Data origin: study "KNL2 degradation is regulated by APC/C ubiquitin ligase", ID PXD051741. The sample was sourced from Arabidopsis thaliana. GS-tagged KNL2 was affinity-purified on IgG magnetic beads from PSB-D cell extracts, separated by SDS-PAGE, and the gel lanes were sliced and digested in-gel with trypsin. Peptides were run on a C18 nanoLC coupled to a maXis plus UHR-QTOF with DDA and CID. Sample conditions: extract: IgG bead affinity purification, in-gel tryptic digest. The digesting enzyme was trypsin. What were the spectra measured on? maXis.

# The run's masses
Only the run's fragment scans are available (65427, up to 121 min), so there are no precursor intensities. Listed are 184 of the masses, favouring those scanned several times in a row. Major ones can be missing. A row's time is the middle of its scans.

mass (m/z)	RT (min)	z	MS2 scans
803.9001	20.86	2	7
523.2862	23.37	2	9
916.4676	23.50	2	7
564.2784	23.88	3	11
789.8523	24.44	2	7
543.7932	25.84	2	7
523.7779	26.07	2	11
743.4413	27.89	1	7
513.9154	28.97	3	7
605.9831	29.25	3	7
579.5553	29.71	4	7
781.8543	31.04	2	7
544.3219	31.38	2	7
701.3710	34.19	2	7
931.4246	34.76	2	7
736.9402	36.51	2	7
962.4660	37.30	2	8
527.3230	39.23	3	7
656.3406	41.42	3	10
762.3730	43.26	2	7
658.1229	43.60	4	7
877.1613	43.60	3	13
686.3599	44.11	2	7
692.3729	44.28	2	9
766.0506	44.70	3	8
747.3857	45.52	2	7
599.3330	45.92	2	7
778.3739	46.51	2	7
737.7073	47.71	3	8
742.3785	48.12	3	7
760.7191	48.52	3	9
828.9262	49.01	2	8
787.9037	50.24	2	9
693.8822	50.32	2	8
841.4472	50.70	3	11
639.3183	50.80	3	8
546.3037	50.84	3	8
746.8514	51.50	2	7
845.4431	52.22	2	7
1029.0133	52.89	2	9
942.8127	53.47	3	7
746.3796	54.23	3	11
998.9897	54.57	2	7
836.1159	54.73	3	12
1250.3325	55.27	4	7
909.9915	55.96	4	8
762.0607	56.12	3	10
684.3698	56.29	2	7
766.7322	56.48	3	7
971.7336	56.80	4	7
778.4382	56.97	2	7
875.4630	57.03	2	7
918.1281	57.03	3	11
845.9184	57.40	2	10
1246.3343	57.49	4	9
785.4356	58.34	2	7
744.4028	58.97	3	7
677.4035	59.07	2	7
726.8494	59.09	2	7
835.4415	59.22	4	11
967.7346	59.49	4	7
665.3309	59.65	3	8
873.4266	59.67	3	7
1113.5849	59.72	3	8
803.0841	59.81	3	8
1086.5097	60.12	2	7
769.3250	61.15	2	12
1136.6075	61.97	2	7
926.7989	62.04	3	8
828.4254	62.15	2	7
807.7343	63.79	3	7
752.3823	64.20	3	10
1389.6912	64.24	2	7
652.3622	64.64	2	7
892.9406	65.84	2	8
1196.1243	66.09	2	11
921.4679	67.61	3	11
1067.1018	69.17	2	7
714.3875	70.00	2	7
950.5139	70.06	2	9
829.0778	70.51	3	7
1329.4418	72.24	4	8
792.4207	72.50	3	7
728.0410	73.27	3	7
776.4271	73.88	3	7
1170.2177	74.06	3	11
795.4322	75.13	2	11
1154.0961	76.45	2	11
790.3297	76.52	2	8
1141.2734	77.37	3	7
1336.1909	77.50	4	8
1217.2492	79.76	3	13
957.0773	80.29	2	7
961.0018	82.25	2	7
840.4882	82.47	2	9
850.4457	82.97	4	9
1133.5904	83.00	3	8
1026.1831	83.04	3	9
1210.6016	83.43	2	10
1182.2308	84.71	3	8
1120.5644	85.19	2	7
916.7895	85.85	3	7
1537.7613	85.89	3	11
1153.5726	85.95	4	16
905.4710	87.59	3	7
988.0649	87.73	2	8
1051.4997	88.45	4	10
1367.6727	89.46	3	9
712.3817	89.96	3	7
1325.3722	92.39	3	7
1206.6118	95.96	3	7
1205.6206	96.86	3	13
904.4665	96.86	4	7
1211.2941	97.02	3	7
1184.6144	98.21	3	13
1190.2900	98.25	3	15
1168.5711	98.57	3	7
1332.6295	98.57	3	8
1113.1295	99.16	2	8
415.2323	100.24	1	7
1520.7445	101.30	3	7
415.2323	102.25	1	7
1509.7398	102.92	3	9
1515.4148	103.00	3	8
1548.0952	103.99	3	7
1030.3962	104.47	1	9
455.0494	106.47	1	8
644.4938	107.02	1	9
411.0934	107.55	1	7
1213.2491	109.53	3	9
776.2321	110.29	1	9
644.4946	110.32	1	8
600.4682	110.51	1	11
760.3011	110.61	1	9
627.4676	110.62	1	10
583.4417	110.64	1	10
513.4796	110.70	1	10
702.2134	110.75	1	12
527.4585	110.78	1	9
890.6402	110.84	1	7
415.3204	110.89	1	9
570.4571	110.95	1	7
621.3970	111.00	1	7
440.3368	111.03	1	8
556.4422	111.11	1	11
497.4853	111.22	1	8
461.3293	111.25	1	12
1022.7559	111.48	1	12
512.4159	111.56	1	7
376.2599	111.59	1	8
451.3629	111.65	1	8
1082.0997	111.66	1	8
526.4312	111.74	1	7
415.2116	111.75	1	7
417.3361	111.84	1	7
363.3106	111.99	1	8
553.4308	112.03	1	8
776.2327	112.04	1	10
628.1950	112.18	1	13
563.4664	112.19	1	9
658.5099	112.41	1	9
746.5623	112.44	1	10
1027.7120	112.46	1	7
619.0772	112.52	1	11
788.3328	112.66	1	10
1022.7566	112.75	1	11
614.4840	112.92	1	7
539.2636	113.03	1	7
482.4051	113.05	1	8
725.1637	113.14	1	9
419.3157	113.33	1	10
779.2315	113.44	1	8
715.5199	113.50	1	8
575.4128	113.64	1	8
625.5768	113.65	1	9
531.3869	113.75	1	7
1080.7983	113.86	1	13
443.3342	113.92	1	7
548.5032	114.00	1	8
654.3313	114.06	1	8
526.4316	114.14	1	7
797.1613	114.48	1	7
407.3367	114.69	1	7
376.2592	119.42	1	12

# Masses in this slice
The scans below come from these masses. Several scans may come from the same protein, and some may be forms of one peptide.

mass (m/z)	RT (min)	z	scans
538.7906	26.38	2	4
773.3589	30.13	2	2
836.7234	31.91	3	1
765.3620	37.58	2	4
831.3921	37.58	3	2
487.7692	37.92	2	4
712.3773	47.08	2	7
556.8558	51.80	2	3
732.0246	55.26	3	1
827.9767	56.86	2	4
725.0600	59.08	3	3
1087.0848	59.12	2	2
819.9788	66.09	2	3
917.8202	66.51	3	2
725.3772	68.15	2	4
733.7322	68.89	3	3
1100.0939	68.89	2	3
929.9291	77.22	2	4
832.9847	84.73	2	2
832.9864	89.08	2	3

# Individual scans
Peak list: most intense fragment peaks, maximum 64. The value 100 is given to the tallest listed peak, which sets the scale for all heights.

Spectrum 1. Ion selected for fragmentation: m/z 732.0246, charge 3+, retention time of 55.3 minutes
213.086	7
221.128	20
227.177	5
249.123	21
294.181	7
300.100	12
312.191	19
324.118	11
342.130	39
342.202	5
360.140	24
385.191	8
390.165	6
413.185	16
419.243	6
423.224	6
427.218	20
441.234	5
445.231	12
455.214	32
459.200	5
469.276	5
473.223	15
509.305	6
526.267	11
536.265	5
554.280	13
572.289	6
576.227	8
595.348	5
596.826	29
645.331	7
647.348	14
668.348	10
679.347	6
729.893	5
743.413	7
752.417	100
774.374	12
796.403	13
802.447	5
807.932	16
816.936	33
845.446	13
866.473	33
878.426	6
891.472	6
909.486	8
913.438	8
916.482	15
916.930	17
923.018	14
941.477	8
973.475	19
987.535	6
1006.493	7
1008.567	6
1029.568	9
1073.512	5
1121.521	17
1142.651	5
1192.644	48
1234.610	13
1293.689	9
Call: TFLGQDLHLLESM(ox)EFNQR
Confidence: less likely
From: UDP-glucose:glycoprotein glucosyltransferase (UGGT, Q0WL80), if the peptide is right
Identified fragments:
221.128 → a2
249.123 → b2
916.930 → y15++
941.477 → y16-CH4SO++
973.475 → y16++
Probable second peptide in the scan: ILLDDGTSNILMR, charge 2, m/z 730.89; its peaks: b2 227.177, y3 419.243, y8 891.472, y9 1006.493, y10 1121.521, y11 1234.610

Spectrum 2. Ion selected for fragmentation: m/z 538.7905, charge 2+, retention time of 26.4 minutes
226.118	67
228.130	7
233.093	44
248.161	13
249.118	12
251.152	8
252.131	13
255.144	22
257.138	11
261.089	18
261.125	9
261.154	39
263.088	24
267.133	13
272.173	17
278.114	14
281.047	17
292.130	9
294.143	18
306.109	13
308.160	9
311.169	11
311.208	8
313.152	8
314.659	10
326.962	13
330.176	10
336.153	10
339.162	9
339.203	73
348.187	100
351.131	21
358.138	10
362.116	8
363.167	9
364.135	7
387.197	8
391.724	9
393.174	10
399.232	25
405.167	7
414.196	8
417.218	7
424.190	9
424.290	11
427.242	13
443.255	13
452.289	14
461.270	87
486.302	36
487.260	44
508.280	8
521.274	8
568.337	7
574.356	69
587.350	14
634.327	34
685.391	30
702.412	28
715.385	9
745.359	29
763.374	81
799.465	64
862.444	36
Call: YNPQIISGGK
Confidence: almost certain
From: UDP-glucose:glycoprotein glucosyltransferase (UGGT, Q0WL80)
Identified fragments:
261.089 → b2-NH3
261.154 → y3
278.114 → b2
330.176 → y4-H2O
339.203 → internal-PQI
348.187 → y4
358.138 → b3-NH3
391.724 → y8-NH3++
443.255 → y5-H2O
452.289 → internal-PQII
461.270 → y5
574.356 → y6
685.391 → y7-NH3
702.412 → y7
799.465 → y8
Probable second peptide in the scan: NPVEFSQPR, charge 2, m/z 537.27; its peaks: y2 272.173, b3 311.169, y4 487.260, y5 634.327, y6 763.374, y7 862.444

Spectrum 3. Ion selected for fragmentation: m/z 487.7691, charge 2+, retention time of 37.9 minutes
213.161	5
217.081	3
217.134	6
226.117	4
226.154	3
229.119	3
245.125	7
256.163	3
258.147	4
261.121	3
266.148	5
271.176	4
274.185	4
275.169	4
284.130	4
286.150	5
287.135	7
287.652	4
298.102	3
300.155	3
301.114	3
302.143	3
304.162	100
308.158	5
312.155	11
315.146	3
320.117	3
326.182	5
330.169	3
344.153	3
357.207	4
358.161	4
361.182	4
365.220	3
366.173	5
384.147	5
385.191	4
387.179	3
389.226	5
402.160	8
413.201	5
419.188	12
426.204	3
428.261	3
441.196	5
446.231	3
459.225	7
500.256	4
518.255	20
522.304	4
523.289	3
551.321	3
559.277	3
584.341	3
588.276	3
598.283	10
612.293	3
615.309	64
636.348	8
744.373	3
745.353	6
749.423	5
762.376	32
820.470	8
Call: VIFPVDER
Confidence: almost certain
From: UDP-glucose:glycoprotein glucosyltransferase (UGGT, Q0WL80)
Identified fragments:
213.161 → b2
286.150 → y2-H2O
287.135 → y2-NH3
304.162 → y2
308.158 → y5++
312.155 → internal-PVD
402.160 → y3-NH3
419.188 → y3
441.196 → internal-PVDE
459.225 → internal-FPVD
518.255 → y4
598.283 → y5-NH3
615.309 → y5
744.373 → y6-H2O
745.353 → y6-NH3
762.376 → y6

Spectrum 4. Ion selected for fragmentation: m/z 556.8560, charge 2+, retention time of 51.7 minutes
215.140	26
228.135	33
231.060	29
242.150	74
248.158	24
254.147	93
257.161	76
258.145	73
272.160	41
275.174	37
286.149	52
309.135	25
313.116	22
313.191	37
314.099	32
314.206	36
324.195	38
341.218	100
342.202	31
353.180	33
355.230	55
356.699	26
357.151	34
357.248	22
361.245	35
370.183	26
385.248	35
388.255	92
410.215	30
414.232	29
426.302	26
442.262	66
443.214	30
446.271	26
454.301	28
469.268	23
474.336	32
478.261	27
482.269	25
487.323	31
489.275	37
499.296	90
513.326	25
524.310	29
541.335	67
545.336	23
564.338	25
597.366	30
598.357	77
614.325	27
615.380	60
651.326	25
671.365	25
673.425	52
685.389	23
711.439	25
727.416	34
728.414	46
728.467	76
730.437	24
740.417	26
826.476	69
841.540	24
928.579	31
Call: LASLLQVLQK
Confidence: almost certain
From: UDP-glucose:glycoprotein glucosyltransferase (UGGT, Q0WL80)
Identified fragments:
254.147 → b3-H2O
257.161 → y2-H2O
258.145 → y2-NH3
272.160 → b3
275.174 → y2
314.206 → internal-SLL
341.218 → internal-LQV
357.248 → a4
385.248 → b4
388.255 → y3
454.301 → internal-LLQV
487.323 → y4
598.357 → y5-NH3
615.380 → y5
711.439 → y6-NH3
728.467 → y6
841.540 → y7
928.579 → y8

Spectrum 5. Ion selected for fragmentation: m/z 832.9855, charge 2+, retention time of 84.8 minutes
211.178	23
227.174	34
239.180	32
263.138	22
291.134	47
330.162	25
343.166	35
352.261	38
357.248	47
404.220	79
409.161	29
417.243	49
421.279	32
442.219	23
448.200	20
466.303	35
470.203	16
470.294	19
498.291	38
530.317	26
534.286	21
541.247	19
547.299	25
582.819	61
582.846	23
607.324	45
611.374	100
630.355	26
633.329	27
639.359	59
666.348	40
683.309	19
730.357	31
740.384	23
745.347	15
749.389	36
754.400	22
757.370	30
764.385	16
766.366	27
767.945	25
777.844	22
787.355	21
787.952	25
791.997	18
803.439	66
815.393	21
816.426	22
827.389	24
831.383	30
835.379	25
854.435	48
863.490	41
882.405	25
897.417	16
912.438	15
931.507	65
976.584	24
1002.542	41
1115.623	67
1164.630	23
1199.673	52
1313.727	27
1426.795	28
Call: (+26)-IVLNPMSSLVDIPLK
Confidence: about even
From: UDP-glucose:glycoprotein glucosyltransferase (UGGT, Q0WL80), if the peptide is right
Identified fragments:
211.178 → a2
239.180 → b2
352.261 → b3
357.248 → y3
466.303 → b4
1199.673 → y11
1313.727 → y12
1426.795 → y13

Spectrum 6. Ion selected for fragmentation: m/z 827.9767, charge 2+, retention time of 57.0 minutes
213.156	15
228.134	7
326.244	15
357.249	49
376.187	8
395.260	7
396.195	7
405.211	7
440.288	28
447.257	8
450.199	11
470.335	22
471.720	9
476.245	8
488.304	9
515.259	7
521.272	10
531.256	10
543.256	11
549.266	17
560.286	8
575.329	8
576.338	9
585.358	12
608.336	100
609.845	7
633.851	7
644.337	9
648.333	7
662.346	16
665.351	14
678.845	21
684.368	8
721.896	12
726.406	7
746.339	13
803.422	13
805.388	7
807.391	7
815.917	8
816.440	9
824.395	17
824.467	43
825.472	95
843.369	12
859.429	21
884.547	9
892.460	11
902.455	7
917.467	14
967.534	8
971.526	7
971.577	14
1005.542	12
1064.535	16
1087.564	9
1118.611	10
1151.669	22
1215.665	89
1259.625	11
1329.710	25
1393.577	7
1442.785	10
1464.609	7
Call: IVLNPM(ox)SSLVDIPLK
Confidence: almost certain
From: UDP-glucose:glycoprotein glucosyltransferase (UGGT, Q0WL80)
Identified fragments:
213.156 → b2
228.134 → internal-LN
326.244 → b3
357.249 → y3
440.288 → b4
470.335 → y4
576.338 → y11-CH4SO++
585.358 → y5
608.336 → y11++
665.351 → y12++
684.368 → b6
721.896 → y13++
884.547 → y8
971.526 → b9
971.577 → y9
1118.611 → y10
1151.669 → y11-CH4SO
1215.665 → y11
1329.710 → y12
1442.785 → y13

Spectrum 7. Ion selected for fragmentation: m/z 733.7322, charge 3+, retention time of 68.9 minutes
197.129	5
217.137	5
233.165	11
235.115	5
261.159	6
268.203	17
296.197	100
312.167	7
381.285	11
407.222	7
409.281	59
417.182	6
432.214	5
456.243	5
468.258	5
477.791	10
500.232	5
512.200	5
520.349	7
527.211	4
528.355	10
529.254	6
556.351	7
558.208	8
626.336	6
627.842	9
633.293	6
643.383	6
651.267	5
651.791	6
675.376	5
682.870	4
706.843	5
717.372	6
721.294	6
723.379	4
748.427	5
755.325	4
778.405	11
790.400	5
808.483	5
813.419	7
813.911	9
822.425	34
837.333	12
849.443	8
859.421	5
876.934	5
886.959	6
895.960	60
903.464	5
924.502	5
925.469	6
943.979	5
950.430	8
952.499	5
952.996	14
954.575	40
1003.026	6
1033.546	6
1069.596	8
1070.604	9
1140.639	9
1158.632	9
Call: (+26)-LGVLFSSSQNADPHSLLFIK
Confidence: highly likely
From: UDP-glucose:glycoprotein glucosyltransferase (UGGT, Q0WL80)
Identified fragments:
197.129 → b2
233.165 → internal-LF-CO
261.159 → internal-LF
268.203 → a3
296.197 → b3
381.285 → a4
409.281 → b4
477.791 → y8++
520.349 → y4
528.355 → a5
556.351 → b5
627.842 → y11++
643.383 → b6
682.870 → y12-H2O++
813.419 → y15-H2O++
813.911 → y15-NH3++
822.425 → y15++
886.959 → y16-H2O++
895.960 → y16++
943.979 → y17-NH3++
952.499 → y17++
954.575 → y8
1069.596 → y9
1070.604 → y9 iso1
1140.639 → y10

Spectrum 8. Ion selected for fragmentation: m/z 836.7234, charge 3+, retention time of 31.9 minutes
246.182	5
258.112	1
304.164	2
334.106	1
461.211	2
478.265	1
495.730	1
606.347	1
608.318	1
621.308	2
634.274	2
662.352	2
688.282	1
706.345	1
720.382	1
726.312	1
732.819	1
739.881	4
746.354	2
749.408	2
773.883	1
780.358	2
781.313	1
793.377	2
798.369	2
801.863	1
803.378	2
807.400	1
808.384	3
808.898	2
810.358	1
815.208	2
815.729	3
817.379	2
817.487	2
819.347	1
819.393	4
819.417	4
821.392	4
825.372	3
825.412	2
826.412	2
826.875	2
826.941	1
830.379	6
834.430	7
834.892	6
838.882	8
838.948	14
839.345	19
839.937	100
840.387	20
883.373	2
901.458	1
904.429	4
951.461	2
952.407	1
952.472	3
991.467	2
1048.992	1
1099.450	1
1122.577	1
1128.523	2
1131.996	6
Call: KGESM(ox)LNDVNYLHSPETSEDVK
Confidence: highly likely
From: UDP-glucose:glycoprotein glucosyltransferase (UGGT, Q0WL80)
Identified fragments:
246.182 → y2
495.730 → b9++
621.308 → y11++
634.274 → b11++
904.429 → y8
991.467 → y9
1128.523 → y10
1131.996 → b20++

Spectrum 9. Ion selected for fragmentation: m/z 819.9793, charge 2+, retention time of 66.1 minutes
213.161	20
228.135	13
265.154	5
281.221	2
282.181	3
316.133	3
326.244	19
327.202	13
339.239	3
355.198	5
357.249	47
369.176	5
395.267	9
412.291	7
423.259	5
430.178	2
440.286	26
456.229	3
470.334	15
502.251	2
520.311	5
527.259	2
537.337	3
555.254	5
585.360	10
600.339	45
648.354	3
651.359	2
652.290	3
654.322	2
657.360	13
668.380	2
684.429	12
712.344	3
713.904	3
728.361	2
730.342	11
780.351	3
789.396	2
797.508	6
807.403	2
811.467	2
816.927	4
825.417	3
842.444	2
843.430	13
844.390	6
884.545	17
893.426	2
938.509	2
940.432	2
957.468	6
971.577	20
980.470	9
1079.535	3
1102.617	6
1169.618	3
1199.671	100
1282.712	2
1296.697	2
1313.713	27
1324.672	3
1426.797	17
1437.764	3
Against scan 6, the neutral mass is about 15.99 Da lighter. Recurring here: scan 6's b2, b3, b4, y3, y4, y5, y8 and y9. Moved by the same mass, divided by the ion's charge: scan 6's b6 to 668.380, y10 to 1102.617, y11 to 1199.671, y11++ to 600.339, y12 to 1313.713.
Call: IVLNPMSSLVDIPLK
Confidence: almost certain
From: UDP-glucose:glycoprotein glucosyltransferase (UGGT, Q0WL80)
Identified fragments:
213.161 → b2
228.135 → internal-LN
316.133 → internal-PMS
326.244 → b3
327.202 → internal-VLN
339.239 → y3-H2O
357.249 → y3
412.291 → a4
423.259 → b4-NH3
430.178 → internal-NPMS
440.286 → b4
456.229 → internal-LNPM
470.334 → y4
520.311 → b5-NH3
537.337 → b5
585.360 → y5
600.339 → y11++
648.354 → y12-H2O++
651.359 → b6-NH3
657.360 → y12++
668.380 → b6
684.429 → y6
713.904 → y13++
797.508 → y7
811.467 → precursor-NH3++
825.417 → b8-NH3
842.444 → b8
884.545 → y8
938.509 → b9-NH3
971.577 → y9
1102.617 → y10
1169.618 → b11
1199.671 → y11
1282.712 → b12
1296.697 → y12-NH3
1313.713 → y12
1426.797 → y13

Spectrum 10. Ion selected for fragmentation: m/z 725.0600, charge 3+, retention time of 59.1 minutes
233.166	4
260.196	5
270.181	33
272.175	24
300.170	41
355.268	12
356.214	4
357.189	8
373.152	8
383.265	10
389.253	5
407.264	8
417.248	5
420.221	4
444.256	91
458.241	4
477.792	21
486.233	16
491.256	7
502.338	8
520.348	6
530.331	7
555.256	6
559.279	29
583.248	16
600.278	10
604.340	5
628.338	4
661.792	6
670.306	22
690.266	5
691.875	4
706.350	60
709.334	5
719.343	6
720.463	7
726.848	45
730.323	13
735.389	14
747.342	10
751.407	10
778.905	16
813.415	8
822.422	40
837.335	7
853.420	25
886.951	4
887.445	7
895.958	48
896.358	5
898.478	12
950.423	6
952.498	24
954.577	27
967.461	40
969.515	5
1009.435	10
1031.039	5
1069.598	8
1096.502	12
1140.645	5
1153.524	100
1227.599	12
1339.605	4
Compared with scan 7, the neutral mass is about 26.02 Da lighter. Shared peaks include scan 7's y4, y8, y8++, y9, y10, y15++, y16++ and y17++. Shifted by that mass: scan 7's b3 to 270.181, b4 to 383.265, b5 to 530.331.
Call: LGVLFSSSQNADPHSLLFIK
Confidence: almost certain
From: UDP-glucose:glycoprotein glucosyltransferase (UGGT, Q0WL80)
Identified fragments:
260.196 → y2
270.181 → b3
355.268 → a4
383.265 → b4
389.253 → y3-H2O
407.264 → y3
417.248 → internal-GVLF
477.792 → y8++
502.338 → y4-H2O
520.348 → y4
530.331 → b5
691.875 → y12++
720.463 → y6
735.389 → y13++
778.905 → y14++
813.415 → y15-H2O++
822.422 → y15++
886.951 → y16-H2O++
887.445 → y16-NH3++
895.958 → y16++
952.498 → y17++
954.577 → y8
1069.598 → y9
1140.645 → y10

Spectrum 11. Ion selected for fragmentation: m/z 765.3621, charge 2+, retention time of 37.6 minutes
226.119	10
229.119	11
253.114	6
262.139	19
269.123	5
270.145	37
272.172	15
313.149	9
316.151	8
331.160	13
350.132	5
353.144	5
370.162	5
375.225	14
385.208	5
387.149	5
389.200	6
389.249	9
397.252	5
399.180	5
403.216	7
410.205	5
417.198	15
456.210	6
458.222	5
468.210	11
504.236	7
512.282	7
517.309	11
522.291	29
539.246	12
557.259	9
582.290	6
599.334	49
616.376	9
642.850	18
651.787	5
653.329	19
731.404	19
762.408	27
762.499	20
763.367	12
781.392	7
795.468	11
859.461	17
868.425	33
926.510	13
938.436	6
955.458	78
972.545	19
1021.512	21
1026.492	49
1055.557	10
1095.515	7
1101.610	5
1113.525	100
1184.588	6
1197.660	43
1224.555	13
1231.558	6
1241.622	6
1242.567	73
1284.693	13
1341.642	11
Call: TSVESASSQMFIDK
Confidence: almost certain
From: UDP-glucose:glycoprotein glucosyltransferase (UGGT, Q0WL80)
Identified fragments:
229.119 → internal-VE
262.139 → y2
270.145 → b3-H2O
316.151 → internal-SVE
375.225 → y3
389.200 → a4
417.198 → b4
504.236 → b5
522.291 → y4
557.259 → y10++
653.329 → y5
781.392 → y6
868.425 → y7
938.436 → y8-NH3
955.458 → y8
1026.492 → y9
1095.515 → y10-H2O
1113.525 → y10
1224.555 → y11-H2O
1242.567 → y11
1341.642 → y12
Probable second peptide in the scan: GSVSPQLQDVQTLR, charge 2, m/z 764.41; its peaks: b4 331.160, y3 389.249, y4 517.309, y5 616.376, y6 731.404, y7 859.461, y8 972.545, y10 1197.660, y11 1284.693

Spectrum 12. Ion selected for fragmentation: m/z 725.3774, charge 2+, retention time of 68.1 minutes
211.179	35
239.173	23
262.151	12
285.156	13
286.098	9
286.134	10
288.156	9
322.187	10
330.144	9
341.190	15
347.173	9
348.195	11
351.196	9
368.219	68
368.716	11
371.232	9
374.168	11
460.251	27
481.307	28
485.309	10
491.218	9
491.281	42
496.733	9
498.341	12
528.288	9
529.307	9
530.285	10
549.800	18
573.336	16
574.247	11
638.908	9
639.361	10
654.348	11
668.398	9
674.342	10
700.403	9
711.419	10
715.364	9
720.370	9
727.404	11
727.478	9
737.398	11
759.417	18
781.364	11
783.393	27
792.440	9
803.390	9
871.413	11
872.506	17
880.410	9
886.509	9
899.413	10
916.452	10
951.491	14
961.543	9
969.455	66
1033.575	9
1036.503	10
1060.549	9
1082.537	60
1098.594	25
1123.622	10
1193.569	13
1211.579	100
Call: (+26)-VLELADEYGLSSK
Confidence: highly likely
From: UDP-glucose:glycoprotein glucosyltransferase (UGGT, Q0WL80)
Identified fragments:
211.179 → a2
239.173 → b2
288.156 → internal-LSS
368.219 → b3
481.307 → b4
491.281 → y5
654.348 → y6
783.393 → y7
880.410 → y8-H2O
969.455 → y9
1082.537 → y10
1193.569 → y11-H2O
1211.579 → y11

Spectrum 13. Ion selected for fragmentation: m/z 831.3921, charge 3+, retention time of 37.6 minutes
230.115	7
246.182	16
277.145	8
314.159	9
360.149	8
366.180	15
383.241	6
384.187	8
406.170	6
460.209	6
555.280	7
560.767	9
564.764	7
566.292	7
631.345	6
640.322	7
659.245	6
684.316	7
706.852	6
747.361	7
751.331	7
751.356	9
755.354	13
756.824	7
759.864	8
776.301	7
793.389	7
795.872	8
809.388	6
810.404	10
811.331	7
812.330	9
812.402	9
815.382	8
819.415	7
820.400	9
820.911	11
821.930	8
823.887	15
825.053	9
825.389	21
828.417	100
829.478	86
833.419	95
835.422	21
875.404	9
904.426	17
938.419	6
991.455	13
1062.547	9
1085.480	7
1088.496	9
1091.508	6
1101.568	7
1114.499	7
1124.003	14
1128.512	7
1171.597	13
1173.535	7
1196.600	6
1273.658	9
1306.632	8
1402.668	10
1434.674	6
Relative to scan 8, the neutral mass is about 15.99 Da lighter. Recurring here: scan 8's y2, y8, y9 and y10. Moved by the same mass, divided by the ion's charge: that scan's b20++ to 1124.003.
Call: KGESMLNDVNYLHSPETSEDVK
Confidence: highly likely
From: UDP-glucose:glycoprotein glucosyltransferase (UGGT, Q0WL80)
Identified fragments:
246.182 → y2
384.187 → b4-H2O
564.764 → y10++
751.356 → b13++
759.864 → y13++
809.388 → y14++
825.389 → precursor-H2O+++
875.404 → b8
904.426 → y8
991.455 → y9
1088.496 → b10
1124.003 → b20++
1128.512 → y10
1173.535 → b21++

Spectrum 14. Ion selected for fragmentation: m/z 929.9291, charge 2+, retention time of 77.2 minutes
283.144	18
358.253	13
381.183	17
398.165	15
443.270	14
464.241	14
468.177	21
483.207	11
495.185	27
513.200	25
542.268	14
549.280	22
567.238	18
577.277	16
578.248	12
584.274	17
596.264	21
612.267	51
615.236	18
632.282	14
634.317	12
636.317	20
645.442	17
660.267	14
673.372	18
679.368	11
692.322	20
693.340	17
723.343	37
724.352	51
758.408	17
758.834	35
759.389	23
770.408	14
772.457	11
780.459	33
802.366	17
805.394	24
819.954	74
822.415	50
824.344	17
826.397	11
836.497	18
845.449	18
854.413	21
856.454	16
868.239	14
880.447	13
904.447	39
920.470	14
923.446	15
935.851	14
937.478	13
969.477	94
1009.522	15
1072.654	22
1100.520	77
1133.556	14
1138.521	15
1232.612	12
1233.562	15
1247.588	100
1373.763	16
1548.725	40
Call: YFSDVFMFVSSAMATR
Confidence: almost certain
From: UDP-glucose:glycoprotein glucosyltransferase (UGGT, Q0WL80)
Identified fragments:
283.144 → a2
398.165 → b3
495.185 → b4-H2O
513.200 → b4
549.280 → y5
584.274 → a5
612.267 → b5
636.317 → y6
723.343 → y7
805.394 → y8-NH3
822.415 → y8
969.477 → y9
1100.520 → y10
1247.588 → y11
1548.725 → y14

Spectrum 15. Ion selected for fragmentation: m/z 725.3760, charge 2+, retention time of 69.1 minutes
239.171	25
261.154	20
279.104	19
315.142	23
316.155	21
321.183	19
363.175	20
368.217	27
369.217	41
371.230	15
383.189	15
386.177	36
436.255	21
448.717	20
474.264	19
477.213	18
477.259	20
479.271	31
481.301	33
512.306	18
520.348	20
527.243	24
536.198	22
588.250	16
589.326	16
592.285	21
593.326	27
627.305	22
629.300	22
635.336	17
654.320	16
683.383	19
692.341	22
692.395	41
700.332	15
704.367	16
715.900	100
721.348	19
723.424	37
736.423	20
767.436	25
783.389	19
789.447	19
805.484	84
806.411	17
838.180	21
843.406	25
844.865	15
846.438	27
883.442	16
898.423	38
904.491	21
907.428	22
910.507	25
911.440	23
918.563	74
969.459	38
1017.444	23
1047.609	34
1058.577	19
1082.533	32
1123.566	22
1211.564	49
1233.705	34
The same precursor as scan 12. Recurring here: scan 12's b2, b3, b4, y7, y9, y10 and y11.
Call: (+26)-VLELADEYGLSSK
Confidence: more likely than not
From: UDP-glucose:glycoprotein glucosyltransferase (UGGT, Q0WL80), if the peptide is right
Identified fragments:
239.171 → b2
321.183 → y3
368.217 → b3
383.189 → y7-H2O++
474.264 → y5-NH3
481.301 → b4
654.320 → y12-NH3++
783.389 → y7
898.423 → y8
969.459 → y9
1082.533 → y10
1211.564 → y11

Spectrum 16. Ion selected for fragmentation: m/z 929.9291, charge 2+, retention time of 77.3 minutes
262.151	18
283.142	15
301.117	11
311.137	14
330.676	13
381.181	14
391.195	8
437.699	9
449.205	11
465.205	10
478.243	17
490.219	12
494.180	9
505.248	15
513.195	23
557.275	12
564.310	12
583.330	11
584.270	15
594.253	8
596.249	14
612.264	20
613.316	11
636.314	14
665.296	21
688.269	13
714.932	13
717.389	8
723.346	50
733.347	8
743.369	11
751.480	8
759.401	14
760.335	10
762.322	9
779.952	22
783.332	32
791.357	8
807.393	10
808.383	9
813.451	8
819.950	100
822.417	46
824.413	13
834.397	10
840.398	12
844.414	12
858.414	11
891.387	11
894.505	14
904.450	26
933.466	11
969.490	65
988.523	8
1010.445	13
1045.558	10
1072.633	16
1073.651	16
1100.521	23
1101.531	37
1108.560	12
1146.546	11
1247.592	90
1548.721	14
Same precursor as scan 14 and at about the same time. Shared peaks include that scan's b5, y6, y7, y8, y9, y10, y11 and y14.
Call: YFSDVFMFVSSAMATR
Confidence: almost certain
From: UDP-glucose:glycoprotein glucosyltransferase (UGGT, Q0WL80)
Identified fragments:
283.142 → a2
311.137 → b2
449.205 → internal-FSDV
478.243 → y4
513.195 → b4
584.270 → a5
594.253 → b5-H2O
612.264 → b5
636.314 → y6
723.346 → y7
822.417 → y8
969.490 → y9
1100.521 → y10
1247.592 → y11
1548.721 → y14

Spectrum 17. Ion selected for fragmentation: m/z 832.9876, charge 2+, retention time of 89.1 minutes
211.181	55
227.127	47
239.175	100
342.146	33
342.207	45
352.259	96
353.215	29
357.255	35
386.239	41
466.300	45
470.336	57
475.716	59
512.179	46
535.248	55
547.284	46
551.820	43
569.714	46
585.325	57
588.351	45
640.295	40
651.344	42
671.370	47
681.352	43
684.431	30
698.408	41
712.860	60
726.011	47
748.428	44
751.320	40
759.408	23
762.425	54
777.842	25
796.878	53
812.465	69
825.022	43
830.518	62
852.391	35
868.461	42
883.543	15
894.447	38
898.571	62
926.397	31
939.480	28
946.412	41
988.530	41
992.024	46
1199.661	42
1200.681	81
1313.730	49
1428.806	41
Relative to scan 9, this peptide measures about 26.02 Da heavier. Shared peaks include that scan's y3, y4, y6, y11 and y12. Shifted by that mass: scan 9's b2 to 239.175, b3 to 352.259, b4 to 466.300, b8 to 868.461.
Call: (+26)-IVLNPMSSLVDIPLK
Confidence: highly likely
From: UDP-glucose:glycoprotein glucosyltransferase (UGGT, Q0WL80)
Identified fragments:
211.181 → a2
239.175 → b2
352.259 → b3
357.255 → y3
466.300 → b4
470.336 → y4
551.820 → y10++
684.431 → y6
868.461 → b8
1199.661 → y11
1313.730 → y12

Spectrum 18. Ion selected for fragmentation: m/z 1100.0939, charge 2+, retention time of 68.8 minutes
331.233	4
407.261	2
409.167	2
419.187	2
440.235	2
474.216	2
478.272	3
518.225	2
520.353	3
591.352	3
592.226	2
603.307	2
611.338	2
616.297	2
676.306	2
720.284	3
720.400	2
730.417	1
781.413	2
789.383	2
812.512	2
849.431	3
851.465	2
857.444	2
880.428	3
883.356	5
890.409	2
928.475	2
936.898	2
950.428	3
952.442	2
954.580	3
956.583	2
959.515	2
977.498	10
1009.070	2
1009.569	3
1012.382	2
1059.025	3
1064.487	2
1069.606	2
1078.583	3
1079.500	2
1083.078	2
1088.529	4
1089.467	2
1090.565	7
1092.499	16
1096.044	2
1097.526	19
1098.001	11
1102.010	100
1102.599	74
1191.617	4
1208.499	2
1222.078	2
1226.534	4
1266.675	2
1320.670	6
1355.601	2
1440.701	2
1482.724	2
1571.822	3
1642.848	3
Call: (+26)-LGVLFSSSQNADPHSLLFIK
Confidence: less likely
From: UDP-glucose:glycoprotein glucosyltransferase (UGGT, Q0WL80), if the peptide is right
Identified fragments:
407.261 → y3
520.353 → y4
730.417 → b7
928.475 → b9-NH3
954.580 → y8
1069.606 → y9

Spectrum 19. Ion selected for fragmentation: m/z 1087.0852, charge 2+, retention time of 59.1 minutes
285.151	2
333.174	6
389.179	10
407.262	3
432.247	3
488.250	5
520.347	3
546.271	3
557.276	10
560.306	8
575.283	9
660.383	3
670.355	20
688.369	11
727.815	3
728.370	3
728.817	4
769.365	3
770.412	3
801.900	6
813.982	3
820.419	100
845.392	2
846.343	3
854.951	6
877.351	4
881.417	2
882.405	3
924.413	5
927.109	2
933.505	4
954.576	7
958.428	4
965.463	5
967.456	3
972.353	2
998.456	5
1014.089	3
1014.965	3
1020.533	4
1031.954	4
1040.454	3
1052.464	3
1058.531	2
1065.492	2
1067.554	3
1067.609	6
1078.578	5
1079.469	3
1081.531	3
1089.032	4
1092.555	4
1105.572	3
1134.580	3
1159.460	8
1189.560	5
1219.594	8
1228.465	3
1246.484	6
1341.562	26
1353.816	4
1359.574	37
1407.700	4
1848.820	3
Same neutral mass as scan 10, at another charge and at about the same time. The peaks in common include scan 10's y3, y4 and y8.
Call: LGVLFSSSQNADPHSLLFIK
Confidence: about even
From: UDP-glucose:glycoprotein glucosyltransferase (UGGT, Q0WL80), if the peptide is right
Identified fragments:
407.262 → y3
520.347 → y4
954.576 → y8
1078.578 → precursor-NH3++
1219.594 → b12

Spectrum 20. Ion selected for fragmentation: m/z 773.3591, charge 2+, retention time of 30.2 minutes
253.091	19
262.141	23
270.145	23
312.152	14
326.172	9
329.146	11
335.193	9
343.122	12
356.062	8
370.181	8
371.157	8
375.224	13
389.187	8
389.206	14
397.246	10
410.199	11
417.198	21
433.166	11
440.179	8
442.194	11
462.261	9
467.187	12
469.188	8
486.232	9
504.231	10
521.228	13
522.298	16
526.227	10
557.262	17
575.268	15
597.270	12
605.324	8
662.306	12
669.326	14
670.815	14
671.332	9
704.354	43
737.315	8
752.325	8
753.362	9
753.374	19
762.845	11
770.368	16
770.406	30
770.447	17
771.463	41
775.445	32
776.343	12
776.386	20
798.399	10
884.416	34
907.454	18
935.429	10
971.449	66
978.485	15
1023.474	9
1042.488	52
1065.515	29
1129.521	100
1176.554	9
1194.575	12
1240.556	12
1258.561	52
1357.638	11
Compared with scan 11, this peptide measures about 15.99 Da heavier. Shared peaks include scan 11's b4, b5, y2, y3 and y4. Moved by the same mass: that scan's y5 to 669.326, y7 to 884.416, y8 to 971.449, y9 to 1042.488, y10 to 1129.521.
Call: TSVESASSQM(ox)FIDK
Confidence: almost certain
From: UDP-glucose:glycoprotein glucosyltransferase (UGGT, Q0WL80)
Identified fragments:
262.141 → y2
270.145 → b3-H2O
375.224 → y3
389.206 → a4
417.198 → b4
486.232 → y8++
504.231 → b5
522.298 → y4
557.262 → b6-H2O
575.268 → b6
662.306 → b7
669.326 → y5
670.815 → y12-NH3++
884.416 → y7
907.454 → y8-CH4SO
971.449 → y8
978.485 → y9-CH4SO
1042.488 → y9
1129.521 → y10
1240.556 → y11-H2O
1258.561 → y11
1357.638 → y12

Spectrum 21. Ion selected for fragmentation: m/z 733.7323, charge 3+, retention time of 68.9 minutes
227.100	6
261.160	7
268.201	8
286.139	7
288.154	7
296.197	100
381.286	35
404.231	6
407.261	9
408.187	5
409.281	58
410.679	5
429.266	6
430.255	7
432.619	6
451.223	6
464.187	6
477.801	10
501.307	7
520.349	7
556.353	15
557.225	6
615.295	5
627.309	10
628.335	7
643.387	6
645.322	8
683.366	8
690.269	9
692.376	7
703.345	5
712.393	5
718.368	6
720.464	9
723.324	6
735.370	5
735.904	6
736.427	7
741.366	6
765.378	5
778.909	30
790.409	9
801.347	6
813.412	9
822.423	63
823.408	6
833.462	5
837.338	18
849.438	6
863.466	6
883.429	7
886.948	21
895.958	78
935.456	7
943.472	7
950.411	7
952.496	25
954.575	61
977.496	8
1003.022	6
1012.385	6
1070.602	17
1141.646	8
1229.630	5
Call: (+26)-LGVLFSSSQNADPHSLLFIK
Confidence: about even
From: UDP-glucose:glycoprotein glucosyltransferase (UGGT, Q0WL80), if the peptide is right
Identified fragments:
261.160 → internal-LF
268.201 → a3
296.197 → b3
381.286 → a4
407.261 → y3
409.281 → b4
429.266 → y7++
520.349 → y4
556.353 → b5
643.387 → b6
683.366 → y12-NH3++
712.393 → b7-H2O
720.464 → y6
778.909 → y14++
813.412 → y15-H2O++
822.423 → y15++
886.948 → y16-H2O++
895.958 → y16++
952.496 → y17++
954.575 → y8

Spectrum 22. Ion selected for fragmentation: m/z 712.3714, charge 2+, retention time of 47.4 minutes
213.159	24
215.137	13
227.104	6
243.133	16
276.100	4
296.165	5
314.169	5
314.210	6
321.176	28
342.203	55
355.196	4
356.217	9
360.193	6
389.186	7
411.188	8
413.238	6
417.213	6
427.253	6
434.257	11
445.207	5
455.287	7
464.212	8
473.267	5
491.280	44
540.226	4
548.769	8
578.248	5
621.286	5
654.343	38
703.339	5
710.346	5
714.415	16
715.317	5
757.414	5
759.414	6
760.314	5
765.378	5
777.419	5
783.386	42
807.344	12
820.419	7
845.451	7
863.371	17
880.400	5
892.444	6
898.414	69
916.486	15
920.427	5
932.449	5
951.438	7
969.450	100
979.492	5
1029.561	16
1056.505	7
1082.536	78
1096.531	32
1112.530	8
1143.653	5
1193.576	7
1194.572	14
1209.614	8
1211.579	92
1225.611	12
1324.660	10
Against scan 12, the neutral mass is about 26.01 Da lighter. Recurring here: that scan's y5, y6, y7, y9, y10 and y11. Shifted by that mass: scan 12's b2 to 213.159, b3 to 342.203, b4 to 455.287.
Call: VLELADEYGLSSK
Confidence: almost certain
From: UDP-glucose:glycoprotein glucosyltransferase (UGGT, Q0WL80)
Identified fragments:
213.159 → b2
215.137 → internal-LE-CO
243.133 → internal-LE
314.169 → internal-ELA
314.210 → a3
321.176 → y3
342.203 → b3
356.217 → internal-LEL
427.253 → internal-LELA
434.257 → y4
455.287 → b4
473.267 → y5-H2O
491.280 → y5
654.343 → y6
765.378 → y7-H2O
783.386 → y7
880.400 → y8-H2O
898.414 → y8
951.438 → y9-H2O
969.450 → y9
1082.536 → y10
1193.576 → y11-H2O
1211.579 → y11
1324.660 → y12
Probable second peptide in the scan: VVIGYDEGTIMVK, charge 2, m/z 712.38; its peaks: y7 777.419, y8 892.444, y10 1112.530, y11 1225.611

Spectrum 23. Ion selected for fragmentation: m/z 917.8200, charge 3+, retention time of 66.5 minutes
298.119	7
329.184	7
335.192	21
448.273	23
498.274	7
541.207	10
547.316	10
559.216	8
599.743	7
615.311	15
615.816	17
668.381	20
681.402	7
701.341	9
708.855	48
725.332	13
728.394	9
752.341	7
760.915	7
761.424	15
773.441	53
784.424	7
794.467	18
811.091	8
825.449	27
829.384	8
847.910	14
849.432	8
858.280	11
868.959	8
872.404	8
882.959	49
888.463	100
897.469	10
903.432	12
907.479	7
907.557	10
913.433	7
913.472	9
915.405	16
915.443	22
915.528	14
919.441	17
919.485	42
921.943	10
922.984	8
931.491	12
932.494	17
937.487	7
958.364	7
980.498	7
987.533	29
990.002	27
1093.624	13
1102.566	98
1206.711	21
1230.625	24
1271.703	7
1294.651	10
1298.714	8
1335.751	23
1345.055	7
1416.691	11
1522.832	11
Call: VKPVQEIIEGIEWQDVDPDLLTSK
Confidence: almost certain
From: UDP-glucose:glycoprotein glucosyltransferase (UGGT, Q0WL80)
Identified fragments:
335.192 → y3
448.273 → y4
547.316 → b10++
559.216 → internal-EWQD
615.816 → y11++
668.381 → b12++
681.402 → b6
708.855 → y12++
761.424 → b13++
773.441 → y7
794.467 → b7
825.449 → b14++
849.432 → y15-H2O++
882.959 → b15++
888.463 → y8
907.557 → b8
932.494 → b16++
987.533 → y9
990.002 → b17++
1093.624 → b10
1102.566 → y10
1206.711 → b11
1230.625 → y11
1294.651 → b23-NH3++
1335.751 → b12
1416.691 → y12

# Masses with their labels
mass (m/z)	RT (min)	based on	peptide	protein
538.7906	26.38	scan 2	YNPQIISGGK	UGGT
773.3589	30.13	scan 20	TSVESASSQM(ox)FIDK	UGGT
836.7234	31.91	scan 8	KGESM(ox)LNDVNYLHSPETSEDVK	UGGT
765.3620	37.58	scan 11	TSVESASSQMFIDK	UGGT
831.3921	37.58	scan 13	KGESMLNDVNYLHSPETSEDVK	UGGT
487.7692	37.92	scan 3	VIFPVDER	UGGT
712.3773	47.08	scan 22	VLELADEYGLSSK	UGGT
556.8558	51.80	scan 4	LASLLQVLQK	UGGT
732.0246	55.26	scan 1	TFLGQDLHLLESM(ox)EFNQR (only a guess)	UGGT, if the peptide is right
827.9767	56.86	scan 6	IVLNPM(ox)SSLVDIPLK	UGGT
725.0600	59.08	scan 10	LGVLFSSSQNADPHSLLFIK	UGGT
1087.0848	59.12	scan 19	LGVLFSSSQNADPHSLLFIK (uncertain)	UGGT, if the peptide is right
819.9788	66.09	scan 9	IVLNPMSSLVDIPLK	UGGT
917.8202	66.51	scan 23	VKPVQEIIEGIEWQDVDPDLLTSK	UGGT
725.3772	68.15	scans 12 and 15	(+26)-VLELADEYGLSSK	UGGT
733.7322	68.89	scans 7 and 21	(+26)-LGVLFSSSQNADPHSLLFIK	UGGT
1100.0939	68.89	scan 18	(+26)-LGVLFSSSQNADPHSLLFIK (only a guess)	UGGT, if the peptide is right
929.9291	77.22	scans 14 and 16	YFSDVFMFVSSAMATR	UGGT
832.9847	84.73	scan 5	(+26)-IVLNPMSSLVDIPLK (only a guess)	UGGT, if the peptide is right
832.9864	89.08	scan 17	(+26)-IVLNPMSSLVDIPLK	UGGT

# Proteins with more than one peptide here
- Scans 2, 3, 4, 6, 7, 8, 9, 10, 11, 12, 13, 14, 16, 17, 20, 22 and 23: 10 peptides of UDP-glucose:glycoprotein glucosyltransferase (UGGT, Q0WL80). These scans cover residues 718-727, 741-762, 797-816, 850-876, 920-927, 946-985, 1029-1038 and 1046-1060 of its 1613 residues. Scans 1, 5, 15, 18, 19 and 21 may belong here too.